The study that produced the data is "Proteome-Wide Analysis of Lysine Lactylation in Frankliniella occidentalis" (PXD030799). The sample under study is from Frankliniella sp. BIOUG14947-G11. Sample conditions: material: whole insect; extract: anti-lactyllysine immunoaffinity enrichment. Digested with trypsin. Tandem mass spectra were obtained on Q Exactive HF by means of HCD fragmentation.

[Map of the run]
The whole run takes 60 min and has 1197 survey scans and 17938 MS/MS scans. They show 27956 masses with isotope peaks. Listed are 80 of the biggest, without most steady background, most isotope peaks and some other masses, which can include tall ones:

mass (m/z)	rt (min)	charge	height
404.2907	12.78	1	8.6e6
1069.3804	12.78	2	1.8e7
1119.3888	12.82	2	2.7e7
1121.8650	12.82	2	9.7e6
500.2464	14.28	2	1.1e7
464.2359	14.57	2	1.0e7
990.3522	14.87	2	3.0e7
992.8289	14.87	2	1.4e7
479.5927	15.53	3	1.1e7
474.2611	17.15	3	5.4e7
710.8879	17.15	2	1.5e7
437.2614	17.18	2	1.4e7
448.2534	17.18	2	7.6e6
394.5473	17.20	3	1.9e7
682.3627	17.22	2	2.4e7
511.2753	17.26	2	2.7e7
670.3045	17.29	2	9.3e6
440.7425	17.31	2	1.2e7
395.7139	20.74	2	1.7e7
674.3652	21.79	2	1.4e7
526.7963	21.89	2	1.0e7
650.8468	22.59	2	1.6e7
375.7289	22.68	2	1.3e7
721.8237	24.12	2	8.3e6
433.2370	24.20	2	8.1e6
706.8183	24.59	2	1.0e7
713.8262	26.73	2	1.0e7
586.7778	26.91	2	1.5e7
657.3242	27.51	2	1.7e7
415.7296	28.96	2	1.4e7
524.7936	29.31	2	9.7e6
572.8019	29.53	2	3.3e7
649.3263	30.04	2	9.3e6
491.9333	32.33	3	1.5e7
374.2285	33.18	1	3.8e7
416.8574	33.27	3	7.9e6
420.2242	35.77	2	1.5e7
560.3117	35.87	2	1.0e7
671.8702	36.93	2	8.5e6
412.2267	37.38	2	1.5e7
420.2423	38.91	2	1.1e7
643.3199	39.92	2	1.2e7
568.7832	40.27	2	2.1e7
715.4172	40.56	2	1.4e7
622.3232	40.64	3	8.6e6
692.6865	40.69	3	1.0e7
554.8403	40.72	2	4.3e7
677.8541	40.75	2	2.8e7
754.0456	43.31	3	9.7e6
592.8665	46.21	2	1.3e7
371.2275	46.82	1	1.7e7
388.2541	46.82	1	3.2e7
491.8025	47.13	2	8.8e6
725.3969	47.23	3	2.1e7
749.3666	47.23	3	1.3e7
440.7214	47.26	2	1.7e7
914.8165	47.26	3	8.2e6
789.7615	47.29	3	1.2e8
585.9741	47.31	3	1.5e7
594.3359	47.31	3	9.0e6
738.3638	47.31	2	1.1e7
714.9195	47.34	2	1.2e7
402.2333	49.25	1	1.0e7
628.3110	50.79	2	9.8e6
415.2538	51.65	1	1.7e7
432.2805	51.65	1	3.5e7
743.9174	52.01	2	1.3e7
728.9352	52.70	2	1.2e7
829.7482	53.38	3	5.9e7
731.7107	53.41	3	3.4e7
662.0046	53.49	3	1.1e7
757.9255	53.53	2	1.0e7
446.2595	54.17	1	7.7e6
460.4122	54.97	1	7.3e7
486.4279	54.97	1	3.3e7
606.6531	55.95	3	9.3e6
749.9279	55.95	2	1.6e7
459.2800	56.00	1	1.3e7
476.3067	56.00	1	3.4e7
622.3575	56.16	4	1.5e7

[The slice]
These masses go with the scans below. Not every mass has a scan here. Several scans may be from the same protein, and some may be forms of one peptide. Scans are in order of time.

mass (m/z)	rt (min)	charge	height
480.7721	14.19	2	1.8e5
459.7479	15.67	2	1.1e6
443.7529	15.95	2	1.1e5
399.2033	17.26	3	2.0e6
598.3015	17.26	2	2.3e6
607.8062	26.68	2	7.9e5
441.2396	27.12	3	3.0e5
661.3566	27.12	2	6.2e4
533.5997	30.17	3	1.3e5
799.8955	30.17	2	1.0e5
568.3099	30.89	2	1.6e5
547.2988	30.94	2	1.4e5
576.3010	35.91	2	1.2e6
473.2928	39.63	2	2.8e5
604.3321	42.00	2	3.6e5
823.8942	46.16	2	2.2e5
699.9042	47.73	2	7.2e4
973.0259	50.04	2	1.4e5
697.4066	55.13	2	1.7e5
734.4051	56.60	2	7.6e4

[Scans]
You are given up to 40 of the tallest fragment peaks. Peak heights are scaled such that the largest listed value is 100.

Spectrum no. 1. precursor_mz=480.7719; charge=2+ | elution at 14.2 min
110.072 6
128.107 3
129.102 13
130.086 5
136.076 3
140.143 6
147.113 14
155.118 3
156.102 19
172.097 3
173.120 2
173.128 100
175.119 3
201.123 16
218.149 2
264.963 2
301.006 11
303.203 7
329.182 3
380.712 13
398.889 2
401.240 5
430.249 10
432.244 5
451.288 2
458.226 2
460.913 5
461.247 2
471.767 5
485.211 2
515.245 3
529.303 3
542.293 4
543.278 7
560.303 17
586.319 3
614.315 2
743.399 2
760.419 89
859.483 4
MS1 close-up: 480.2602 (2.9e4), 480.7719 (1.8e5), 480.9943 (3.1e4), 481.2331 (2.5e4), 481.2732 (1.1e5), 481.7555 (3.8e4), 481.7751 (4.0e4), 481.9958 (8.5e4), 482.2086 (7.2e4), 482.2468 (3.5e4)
Annotated peaks: y1 +K at 147.113, y3 +GV at 303.203, y4 +E at 432.244, y5 +Q at 560.303, y6 +K[Lactyl] at 760.419, y6^2 at 380.712, y7 +V at 859.483, y7^2 at 430.249, b2 +TV at 201.123, b3 +K[Lactyl] at 401.240, b4 +Q at 529.303, y1-H2O at 129.102, y1-NH3 at 130.086, y5-H2O at 542.293, y5-NH3 at 543.278, y6-NH3 at 743.399, a2 at 173.128, parent-H2O^2 at 471.767, int(K[Lactyl]Q) at 329.182, int(K[Lactyl]QE) at 458.226, int(K[Lactyl]QEG) at 515.245
Peptide call: TVK[Lactyl]QEGVK
Confidence: 0.90

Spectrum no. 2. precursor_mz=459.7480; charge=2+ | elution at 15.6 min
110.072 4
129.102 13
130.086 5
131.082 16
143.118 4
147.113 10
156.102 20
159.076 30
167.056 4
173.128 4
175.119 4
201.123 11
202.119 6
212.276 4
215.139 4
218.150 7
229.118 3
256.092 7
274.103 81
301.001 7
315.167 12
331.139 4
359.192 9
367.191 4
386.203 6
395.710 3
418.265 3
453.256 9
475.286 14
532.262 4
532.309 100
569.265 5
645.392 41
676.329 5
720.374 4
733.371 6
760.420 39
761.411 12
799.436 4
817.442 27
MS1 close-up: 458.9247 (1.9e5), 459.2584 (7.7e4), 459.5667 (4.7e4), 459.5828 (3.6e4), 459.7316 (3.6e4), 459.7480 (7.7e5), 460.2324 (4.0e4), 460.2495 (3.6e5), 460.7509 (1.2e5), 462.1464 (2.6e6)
Annotated peaks: y1 +K at 147.113, y2 +A at 218.150, y3 +K[Lactyl] at 418.265, y4 +G at 475.286, y5 +G at 532.309, y6 +L at 645.392, y7 +D at 760.420, y8 +G at 817.442, b2 +TG at 159.076, b3 +D at 274.103, y1-H2O at 129.102, y1-NH3 at 130.086, y2-NH3 at 201.123, y8-H2O at 799.436, b3-H2O at 256.092, a2 at 131.082, int(DL) at 229.118, int(GGK[Lactyl]) at 315.167, int(GGK[Lactyl]A) at 386.203
Peptide call: TGDLGGK[Lactyl]AK
Confidence: 0.90

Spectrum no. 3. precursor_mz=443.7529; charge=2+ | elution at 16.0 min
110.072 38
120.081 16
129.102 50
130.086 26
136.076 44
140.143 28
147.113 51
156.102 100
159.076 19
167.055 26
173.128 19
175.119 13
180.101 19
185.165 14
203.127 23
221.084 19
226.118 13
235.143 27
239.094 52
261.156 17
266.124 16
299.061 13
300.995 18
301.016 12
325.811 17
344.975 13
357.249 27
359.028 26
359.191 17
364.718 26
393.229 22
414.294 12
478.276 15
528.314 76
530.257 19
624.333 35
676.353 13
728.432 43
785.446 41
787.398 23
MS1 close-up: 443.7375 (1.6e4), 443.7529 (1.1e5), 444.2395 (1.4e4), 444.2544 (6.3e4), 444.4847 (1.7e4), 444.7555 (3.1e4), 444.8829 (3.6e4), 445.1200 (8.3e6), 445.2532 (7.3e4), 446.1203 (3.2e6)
Annotated peaks: y1 +K at 147.113, y3 +PI at 357.249, y5 +GN at 528.314, y6 +K[Lactyl] at 728.432, y6^2 at 364.718, y7 +G at 785.446, y7^2 at 393.229, b2 +TG at 159.076, b3 +K[Lactyl] at 359.191, b5 +GN at 530.257, y1-H2O at 129.102, y1-NH3 at 130.086
Peptide call: TGK[Lactyl]GNPIK
Confidence: 0.90

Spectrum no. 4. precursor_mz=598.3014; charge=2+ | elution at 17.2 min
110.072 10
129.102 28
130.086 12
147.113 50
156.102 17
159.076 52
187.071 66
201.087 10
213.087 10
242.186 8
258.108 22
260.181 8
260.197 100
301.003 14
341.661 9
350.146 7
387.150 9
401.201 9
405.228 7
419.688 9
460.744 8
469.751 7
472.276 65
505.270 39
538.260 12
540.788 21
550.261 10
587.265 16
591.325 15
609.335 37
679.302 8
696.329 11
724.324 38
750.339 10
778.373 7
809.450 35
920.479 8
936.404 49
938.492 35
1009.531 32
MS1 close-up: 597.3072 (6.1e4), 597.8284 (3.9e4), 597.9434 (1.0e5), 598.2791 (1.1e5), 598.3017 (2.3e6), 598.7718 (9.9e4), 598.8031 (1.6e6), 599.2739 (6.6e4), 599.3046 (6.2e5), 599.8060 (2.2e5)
Annotated peaks: y1 +K at 147.113, y2 +I at 260.197, y4 +PD at 472.276, y5 +H at 609.335, y6 +K[Lactyl] at 809.450, y6^2 at 405.228, y7 +E at 938.492, y7^2 at 469.751, y8 +A at 1009.531, y8^2 at 505.270, y9^2 +A at 540.788, b2 +DA at 187.071, b3 +A at 258.108, b4 +E at 387.150, b5 +K[Lactyl] at 587.265, b6 +H at 724.324, b8 +PD at 936.404, y1-H2O at 129.102, y1-NH3 at 130.086, y2-H2O at 242.186, y5-H2O at 591.325, y7-H2O at 920.479, y7-H2O^2 at 460.744, a2 at 159.076, a6 at 696.329, int(AE) at 201.087, int(PD) at 213.087, int(HPD) at 350.146, int(AEK[Lactyl]) at 401.201, int(AEK[Lactyl]H) at 538.260, int(K[Lactyl]HPD) at 550.261, immonium H at 110.072
Peptide call: DAAEK[Lactyl]HPDIK
Confidence: 0.90

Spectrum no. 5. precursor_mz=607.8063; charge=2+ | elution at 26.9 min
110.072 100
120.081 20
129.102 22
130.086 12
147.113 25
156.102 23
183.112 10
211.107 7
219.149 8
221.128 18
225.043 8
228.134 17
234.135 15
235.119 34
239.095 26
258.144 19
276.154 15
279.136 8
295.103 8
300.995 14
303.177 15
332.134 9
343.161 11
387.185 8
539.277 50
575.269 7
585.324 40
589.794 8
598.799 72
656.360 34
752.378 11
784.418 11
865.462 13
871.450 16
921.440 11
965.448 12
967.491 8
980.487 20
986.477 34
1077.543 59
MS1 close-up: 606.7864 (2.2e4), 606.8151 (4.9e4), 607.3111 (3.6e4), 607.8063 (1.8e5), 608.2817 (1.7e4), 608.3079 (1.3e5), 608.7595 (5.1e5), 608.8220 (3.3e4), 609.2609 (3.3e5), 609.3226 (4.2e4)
Annotated peaks: y1 +K at 147.113, y2 +E at 276.154, y5 +K[Lactyl]FE at 752.378, y6 +I at 865.462, y7 +D at 980.487, y8 +P at 1077.543, y8^2 at 539.277, b2 +HP at 235.119, y1-H2O at 129.102, y1-NH3 at 130.086, y2-H2O at 258.144, y3-H2O at 387.185, b3-H2O at 332.134, b7-H2O at 921.440, parent-H2O^2 at 598.799, immonium H at 110.072, immonium F at 120.081
Peptide call: HPDIK[Lactyl]FEEK
Confidence: 0.85

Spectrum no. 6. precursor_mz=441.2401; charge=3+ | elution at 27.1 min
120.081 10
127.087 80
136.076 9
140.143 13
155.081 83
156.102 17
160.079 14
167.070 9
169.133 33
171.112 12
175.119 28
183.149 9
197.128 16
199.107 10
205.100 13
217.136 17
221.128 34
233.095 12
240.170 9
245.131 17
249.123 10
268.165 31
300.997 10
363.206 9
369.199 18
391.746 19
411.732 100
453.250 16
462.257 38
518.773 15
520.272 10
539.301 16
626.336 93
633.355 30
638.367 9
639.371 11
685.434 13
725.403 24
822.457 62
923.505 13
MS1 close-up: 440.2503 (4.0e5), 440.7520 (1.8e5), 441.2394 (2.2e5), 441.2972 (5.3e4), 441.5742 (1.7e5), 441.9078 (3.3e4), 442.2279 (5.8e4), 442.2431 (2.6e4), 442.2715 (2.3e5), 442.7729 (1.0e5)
Annotated peaks: y1 +R at 175.119, y3 +GH at 369.199, y5 +GK[Lactyl] at 626.336, y6 +V at 725.403, y6^2 at 363.206, y7 +P at 822.457, y7^2 at 411.732, y8 +T at 923.505, y8^2 at 462.257, b2 +GP at 155.081, b3 +L at 268.165, y8-H2O^2 at 453.250, y9-H2O^2 at 518.773, a2 at 127.087, a3 at 240.170, int(PV-CO) at 169.133, int(TP-CO) at 171.112, int(PV) at 197.128, int(TP) at 199.107, int(MT-CO) at 205.100, int(LM-CO) at 217.136, int(MT) at 233.095, int(LM) at 245.131
Peptide call: GPLMTPVGK[Lactyl]GHR
Confidence: 0.85

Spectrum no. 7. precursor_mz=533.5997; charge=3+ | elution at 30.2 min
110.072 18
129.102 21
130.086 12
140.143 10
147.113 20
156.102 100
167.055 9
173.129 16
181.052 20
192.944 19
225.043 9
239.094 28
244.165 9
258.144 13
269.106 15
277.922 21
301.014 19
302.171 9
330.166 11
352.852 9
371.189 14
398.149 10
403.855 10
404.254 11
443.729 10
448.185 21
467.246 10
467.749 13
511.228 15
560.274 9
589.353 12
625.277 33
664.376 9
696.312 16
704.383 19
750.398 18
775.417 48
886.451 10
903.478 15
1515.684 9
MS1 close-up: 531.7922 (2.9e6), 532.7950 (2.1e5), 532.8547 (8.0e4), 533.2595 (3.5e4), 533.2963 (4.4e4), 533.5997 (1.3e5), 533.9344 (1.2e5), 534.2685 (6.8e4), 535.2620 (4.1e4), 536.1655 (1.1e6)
Annotated peaks: y1 +K at 147.113, y4 +K[Lactyl]IE at 589.353, y5 +D at 704.383, y6 +A at 775.417, y7 +Q at 903.478, b2 +HM at 269.106, b3 +E at 398.149, b4 +L at 511.228, b5 +N at 625.277, b6 +A at 696.312, y1-H2O at 129.102, y1-NH3 at 130.086, y2-H2O at 258.144, y7-NH3 at 886.451, y7-NH3^2 at 443.729, immonium H at 110.072
Peptide call: HMELNAQADK[Lactyl]IEK
Confidence: 0.90

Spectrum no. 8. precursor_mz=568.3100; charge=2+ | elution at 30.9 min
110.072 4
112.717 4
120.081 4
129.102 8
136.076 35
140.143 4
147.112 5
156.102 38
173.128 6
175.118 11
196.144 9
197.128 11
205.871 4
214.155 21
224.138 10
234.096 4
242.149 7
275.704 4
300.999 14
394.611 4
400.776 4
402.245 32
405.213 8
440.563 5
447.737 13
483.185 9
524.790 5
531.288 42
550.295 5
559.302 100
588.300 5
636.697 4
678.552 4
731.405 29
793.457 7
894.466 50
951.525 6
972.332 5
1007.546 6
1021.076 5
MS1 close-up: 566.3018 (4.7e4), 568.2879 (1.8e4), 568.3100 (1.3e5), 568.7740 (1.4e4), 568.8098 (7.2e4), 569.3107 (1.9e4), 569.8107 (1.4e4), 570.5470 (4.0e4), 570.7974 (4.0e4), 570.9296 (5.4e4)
Annotated peaks: y1 +R at 175.118, y4 +GGL at 402.245, y5 +E at 531.288, y6 +K[Lactyl] at 731.405, y7 +Y at 894.466, y7^2 at 447.737, y8 +L at 1007.546, b2 +QL at 242.149, b3 +Y at 405.213, b2-H2O at 224.138, b4-NH3 at 588.300, a2 at 214.155, parent-H2O^2 at 559.302, immonium Y at 136.076
Peptide call: QLYK[Lactyl]EGGLR
Confidence: 0.90

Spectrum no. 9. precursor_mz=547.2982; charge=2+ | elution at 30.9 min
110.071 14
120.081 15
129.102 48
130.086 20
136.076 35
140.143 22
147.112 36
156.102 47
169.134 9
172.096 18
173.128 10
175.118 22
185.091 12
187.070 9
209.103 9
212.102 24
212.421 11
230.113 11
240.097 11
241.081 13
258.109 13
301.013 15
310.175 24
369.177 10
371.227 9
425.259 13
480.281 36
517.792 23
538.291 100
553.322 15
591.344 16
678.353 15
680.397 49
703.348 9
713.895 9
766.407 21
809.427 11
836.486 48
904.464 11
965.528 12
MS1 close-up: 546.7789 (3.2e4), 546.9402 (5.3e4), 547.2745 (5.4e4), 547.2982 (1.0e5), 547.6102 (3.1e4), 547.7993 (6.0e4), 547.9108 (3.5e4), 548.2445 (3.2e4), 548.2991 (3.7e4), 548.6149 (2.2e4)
Annotated peaks: y1 +K at 147.112, y2 +Y at 310.175, y4 +GL at 480.281, y5 +K[Lactyl] at 680.397, y7 +GV at 836.486, y8 +E at 965.528, b2 +QE at 258.109, y1-H2O at 129.102, y1-NH3 at 130.086, b2-H2O at 240.097, b2-NH3 at 241.081, b7-H2O at 766.407, a2 at 230.113, parent-H2O^2 at 538.291, int(EG) at 187.070, int(K[Lactyl]GL) at 371.227, immonium Y at 136.076
Peptide call: QEGVK[Lactyl]GLYK
Confidence: 0.90

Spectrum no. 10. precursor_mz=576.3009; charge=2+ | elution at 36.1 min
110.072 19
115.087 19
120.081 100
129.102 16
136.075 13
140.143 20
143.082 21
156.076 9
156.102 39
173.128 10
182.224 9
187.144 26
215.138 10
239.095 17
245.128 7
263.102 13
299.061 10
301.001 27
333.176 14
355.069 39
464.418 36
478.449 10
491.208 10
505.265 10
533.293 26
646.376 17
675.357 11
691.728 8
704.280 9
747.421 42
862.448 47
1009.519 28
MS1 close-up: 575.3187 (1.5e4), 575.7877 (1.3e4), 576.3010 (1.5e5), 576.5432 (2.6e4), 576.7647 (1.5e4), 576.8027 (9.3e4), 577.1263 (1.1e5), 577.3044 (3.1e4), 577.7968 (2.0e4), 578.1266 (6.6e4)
Annotated peaks: y3 +EGK at 333.176, y4 +K[Lactyl] at 533.293, y5 +I at 646.376, y6 +T at 747.421, y7 +D at 862.448, y8 +F at 1009.519, y8^2 at 505.265, b2 +AA at 143.082, y1-H2O at 129.102, a2 at 115.087, int(TI-CO) at 187.144, int(TI) at 215.138, int(FD) at 263.102, immonium F at 120.081
Peptide call: AAFDTIK[Lactyl]EGK
Confidence: 0.90

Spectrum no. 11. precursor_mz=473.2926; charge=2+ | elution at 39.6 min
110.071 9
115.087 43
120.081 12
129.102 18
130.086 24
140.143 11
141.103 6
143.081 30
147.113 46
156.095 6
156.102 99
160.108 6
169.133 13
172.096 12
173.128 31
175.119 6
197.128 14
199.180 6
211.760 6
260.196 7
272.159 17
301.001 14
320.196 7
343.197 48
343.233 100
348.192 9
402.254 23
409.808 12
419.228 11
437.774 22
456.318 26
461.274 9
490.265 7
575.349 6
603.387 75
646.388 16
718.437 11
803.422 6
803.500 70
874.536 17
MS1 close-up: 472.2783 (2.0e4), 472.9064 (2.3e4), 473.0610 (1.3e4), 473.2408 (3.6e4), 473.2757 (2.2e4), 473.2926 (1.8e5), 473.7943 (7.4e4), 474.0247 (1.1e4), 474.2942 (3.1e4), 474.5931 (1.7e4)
Annotated peaks: y1 +K at 147.113, y3 +PV at 343.233, y4 +L at 456.318, y5 +F at 603.387, y6 +K[Lactyl] at 803.500, y6^2 at 402.254, y7 +A at 874.536, y7^2 at 437.774, b2 +AA at 143.081, b3 +K[Lactyl] at 343.197, b4 +F at 490.265, y1-H2O at 129.102, y1-NH3 at 130.086, a2 at 115.087, int(PV-CO) at 169.133, int(PV) at 197.128, int(AK[Lactyl]) at 272.159, int(K[Lactyl]F-CO) at 320.196, int(K[Lactyl]F) at 348.192, int(AK[Lactyl]F) at 419.228, int(K[Lactyl]FL) at 461.274, immonium F at 120.081
Peptide call: AAK[Lactyl]FLPVK
Confidence: 0.90

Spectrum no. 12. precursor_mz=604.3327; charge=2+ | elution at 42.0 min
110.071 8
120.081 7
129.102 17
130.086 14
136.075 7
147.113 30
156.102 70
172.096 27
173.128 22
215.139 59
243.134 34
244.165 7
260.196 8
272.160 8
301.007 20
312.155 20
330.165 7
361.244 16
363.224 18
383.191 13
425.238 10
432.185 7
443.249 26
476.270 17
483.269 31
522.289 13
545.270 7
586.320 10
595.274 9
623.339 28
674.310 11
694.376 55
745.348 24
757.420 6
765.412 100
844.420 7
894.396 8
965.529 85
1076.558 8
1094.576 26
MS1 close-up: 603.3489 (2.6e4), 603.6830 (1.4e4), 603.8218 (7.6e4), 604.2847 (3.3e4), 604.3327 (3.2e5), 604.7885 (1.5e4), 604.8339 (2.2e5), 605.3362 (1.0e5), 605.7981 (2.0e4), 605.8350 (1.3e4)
Annotated peaks: y1 +K at 147.113, y2 +I at 260.196, y3 +T at 361.244, y4 +D at 476.270, y5 +F at 623.339, y6 +A at 694.376, y7 +A at 765.412, y8 +K[Lactyl] at 965.529, y8^2 at 483.269, y9 +E at 1094.576, b2 +IE at 243.134, b3 +K[Lactyl] at 443.249, y1-H2O at 129.102, y1-NH3 at 130.086, y9-H2O at 1076.558, b3-H2O at 425.238, a2 at 215.139, int(K[Lactyl]A-CO) at 244.165, int(K[Lactyl]A) at 272.160, int(EK[Lactyl]-H2O) at 312.155, int(EK[Lactyl]) at 330.165, immonium F at 120.081
Peptide call: IEK[Lactyl]AAFDTIK
Confidence: 0.90

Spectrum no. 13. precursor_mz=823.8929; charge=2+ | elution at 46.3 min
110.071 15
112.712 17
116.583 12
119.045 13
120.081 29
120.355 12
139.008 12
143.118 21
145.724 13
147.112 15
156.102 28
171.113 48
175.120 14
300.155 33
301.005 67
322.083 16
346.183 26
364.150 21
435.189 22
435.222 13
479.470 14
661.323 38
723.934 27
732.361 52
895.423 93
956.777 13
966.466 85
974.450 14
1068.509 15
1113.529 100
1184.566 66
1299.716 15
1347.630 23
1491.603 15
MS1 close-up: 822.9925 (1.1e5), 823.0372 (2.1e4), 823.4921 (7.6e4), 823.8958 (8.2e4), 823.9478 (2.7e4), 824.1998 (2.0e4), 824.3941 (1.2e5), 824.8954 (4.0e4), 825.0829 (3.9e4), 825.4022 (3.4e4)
Annotated peaks: y1 +R at 175.120, y3 +NG at 346.183, y5 +K[Lactyl]D at 661.323, y6 +A at 732.361, y7 +Y at 895.423, y8 +A at 966.466, y9 +F at 1113.529, y10 +A at 1184.566, y11 +Y at 1347.630, b2 +VA at 171.113, b3 +E at 300.155, a2 at 143.118, int(AEY) at 364.150, int(AEYA) at 435.189, int(YAK[Lactyl]) at 435.222, immonium F at 120.081
Peptide call: VAEYAFAYAK[Lactyl]DNGR
Confidence: 0.90

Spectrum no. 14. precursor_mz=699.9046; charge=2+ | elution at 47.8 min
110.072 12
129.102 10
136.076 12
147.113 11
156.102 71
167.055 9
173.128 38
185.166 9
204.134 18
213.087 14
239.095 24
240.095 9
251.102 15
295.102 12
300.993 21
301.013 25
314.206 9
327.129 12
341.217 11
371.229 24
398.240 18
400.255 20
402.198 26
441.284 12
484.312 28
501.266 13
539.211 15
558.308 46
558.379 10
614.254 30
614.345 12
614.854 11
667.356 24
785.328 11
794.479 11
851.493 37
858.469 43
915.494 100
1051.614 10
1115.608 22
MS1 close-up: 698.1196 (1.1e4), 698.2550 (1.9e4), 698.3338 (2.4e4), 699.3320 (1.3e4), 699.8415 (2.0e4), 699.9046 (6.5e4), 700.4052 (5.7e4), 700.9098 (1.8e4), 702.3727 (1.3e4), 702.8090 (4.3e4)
Annotated peaks: y1 +K at 147.113, y2 +G at 204.134, y4 +PV at 400.255, y8 at 858.469, y9 +G at 915.494, y10 +K[Lactyl] at 1115.608, y10^2 at 558.308, y11^2 +L at 614.854, b4 at 484.312, y1-H2O at 129.102, y8-CH4SO at 794.479, y9-CH4SO at 851.493, y10-CH4SO at 1051.614, int(GLK[Lactyl]) at 371.229
Peptide call: IGLK[Lactyl]GPLM[Oxidation]TPVGK
Confidence: 0.90

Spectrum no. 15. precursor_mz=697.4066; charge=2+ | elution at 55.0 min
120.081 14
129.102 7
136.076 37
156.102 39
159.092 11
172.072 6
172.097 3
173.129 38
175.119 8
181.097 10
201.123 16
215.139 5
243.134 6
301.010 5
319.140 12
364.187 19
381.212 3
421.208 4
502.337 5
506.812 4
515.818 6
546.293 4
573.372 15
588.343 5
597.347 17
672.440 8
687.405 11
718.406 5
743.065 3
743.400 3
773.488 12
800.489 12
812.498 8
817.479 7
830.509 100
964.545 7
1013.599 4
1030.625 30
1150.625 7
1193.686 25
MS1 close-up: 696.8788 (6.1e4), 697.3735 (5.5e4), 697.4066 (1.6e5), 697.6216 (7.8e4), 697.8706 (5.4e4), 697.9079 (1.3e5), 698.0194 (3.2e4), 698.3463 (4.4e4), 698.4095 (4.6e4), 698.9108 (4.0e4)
Annotated peaks: y1 +R at 175.119, y4 +TLL at 502.337, y5 +A at 573.372, y6 +V at 672.440, y7 +T at 773.488, y8 +G at 830.509, y9 +K[Lactyl] at 1030.625, y9^2 at 515.818, y10 +Y at 1193.686, y10^2 at 597.347, b2 +SI at 201.123, b3 +Y at 364.187, y8-H2O at 812.498, y9-NH3 at 1013.599, y9-H2O^2 at 506.812, y10-H2O^2 at 588.343, b4-H2O at 546.293, a2 at 173.129, int(TL) at 215.139, int(YK[Lactyl]G) at 421.208, immonium Y at 136.076
Peptide call: SIYK[Lactyl]GTVATLLR
Confidence: 0.90

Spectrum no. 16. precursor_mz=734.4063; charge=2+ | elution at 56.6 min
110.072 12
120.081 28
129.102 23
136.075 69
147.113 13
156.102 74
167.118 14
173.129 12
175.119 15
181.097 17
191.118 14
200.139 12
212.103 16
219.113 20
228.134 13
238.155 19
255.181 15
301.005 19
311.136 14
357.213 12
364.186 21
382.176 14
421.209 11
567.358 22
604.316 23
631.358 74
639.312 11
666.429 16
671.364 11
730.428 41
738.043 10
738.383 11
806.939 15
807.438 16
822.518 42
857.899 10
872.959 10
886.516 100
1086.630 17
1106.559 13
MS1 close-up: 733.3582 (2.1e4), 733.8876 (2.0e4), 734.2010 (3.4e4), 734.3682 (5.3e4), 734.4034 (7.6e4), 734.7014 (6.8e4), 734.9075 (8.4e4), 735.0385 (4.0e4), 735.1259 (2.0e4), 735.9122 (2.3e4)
Annotated peaks: y1 +R at 175.119, y5 at 631.358, y6 +V at 730.428, y8 +GV at 886.516, y9 +K[Lactyl] at 1086.630, b2 +AF at 219.113, b3 +Y at 382.176, b5 +K[Lactyl]G at 639.312, b6 +V at 738.383, y5-CH4SO at 567.358, y6-CH4SO at 666.429, y8-CH4SO at 822.518, a2 at 191.118, int(K[Lactyl]GV) at 357.213, int(YK[Lactyl]) at 364.186, int(YK[Lactyl]G) at 421.209, immonium F at 120.081, immonium Y at 136.075
Peptide call: AFYK[Lactyl]GVVPVM[Oxidation]LR
Confidence: 0.90

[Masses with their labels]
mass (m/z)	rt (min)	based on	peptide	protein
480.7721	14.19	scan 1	TVK[Lactyl]QEGVK	Congested-like trachea protein (A0A6J1SGC9)
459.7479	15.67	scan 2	TGDLGGK[Lactyl]AK	Isocitrate dehydrogenase [NAD] subunit, mitochondrial (A0A6J1SCV0)
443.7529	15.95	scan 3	TGK[Lactyl]GNPIK	Sorbitol dehydrogenase (A0A6J1T8Q8)
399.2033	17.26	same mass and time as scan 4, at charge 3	DAAEK[Lactyl]HPDIK	Isocitrate dehydrogenase [NAD] subunit, mitochondrial (A0A6J1SCV0)
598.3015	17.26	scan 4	DAAEK[Lactyl]HPDIK	Isocitrate dehydrogenase [NAD] subunit, mitochondrial (A0A6J1SCV0)
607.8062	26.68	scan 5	HPDIK[Lactyl]FEEK	Isocitrate dehydrogenase [NAD] subunit, mitochondrial (A0A6J1SCV0)
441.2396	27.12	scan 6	GPLMTPVGK[Lactyl]GHR	Isocitrate dehydrogenase [NAD] subunit, mitochondrial (A0A6J1SCV0)
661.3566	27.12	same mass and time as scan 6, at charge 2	GPLMTPVGK[Lactyl]GHR	Isocitrate dehydrogenase [NAD] subunit, mitochondrial (A0A6J1SCV0)
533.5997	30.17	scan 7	HMELNAQADK[Lactyl]IEK	Isocitrate dehydrogenase [NAD] subunit, mitochondrial (A0A6J1SCV0)
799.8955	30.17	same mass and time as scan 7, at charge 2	HMELNAQADK[Lactyl]IEK	Isocitrate dehydrogenase [NAD] subunit, mitochondrial (A0A6J1SCV0)
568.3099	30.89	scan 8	QLYK[Lactyl]EGGLR	Congested-like trachea protein (A0A6J1SGC9)
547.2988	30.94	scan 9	QEGVK[Lactyl]GLYK	Congested-like trachea protein (A0A6J1SGC9)
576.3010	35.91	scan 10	AAFDTIK[Lactyl]EGK	Isocitrate dehydrogenase [NAD] subunit, mitochondrial (A0A6J1SCV0)
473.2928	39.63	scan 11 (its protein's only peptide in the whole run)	AAK[Lactyl]FLPVK	Trimeric intracellular cation channel type 1B.1 (A0A9C6XTB5) (rests on one peptide)
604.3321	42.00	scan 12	IEK[Lactyl]AAFDTIK	Isocitrate dehydrogenase [NAD] subunit, mitochondrial (A0A6J1SCV0)
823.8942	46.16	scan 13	VAEYAFAYAK[Lactyl]DNGR	Isocitrate dehydrogenase [NAD] subunit, mitochondrial (A0A6J1SCV0)
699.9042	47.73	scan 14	IGLK[Lactyl]GPLM[Oxidation]TPVGK	Isocitrate dehydrogenase [NAD] subunit, mitochondrial (A0A6J1SCV0)
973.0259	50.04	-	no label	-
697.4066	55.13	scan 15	SIYK[Lactyl]GTVATLLR	Congested-like trachea protein (A0A6J1SGC9)
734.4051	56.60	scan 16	AFYK[Lactyl]GVVPVM[Oxidation]LR	Congested-like trachea protein (A0A6J1SGC9)

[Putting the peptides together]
- Scans 1, 8, 9, 15 and 16: 5 peptides of Congested-like trachea protein (LOC113205992, A0A6J1SGC9, Frankliniella occidentalis). These scans cover residues 67-78, 164-184 and 267-278 of its 304 residues.
- Scans 2, 4, 5, 6, 7, 10, 12, 13 and 14: 9 peptides of Isocitrate dehydrogenase [NAD] subunit, mitochondrial (LOC113206934, A0A6J1SCV0, Frankliniella occidentalis). These scans cover residues 123-138, 209-222, 247-260, 346-368 and 371-379 of its 394 residues.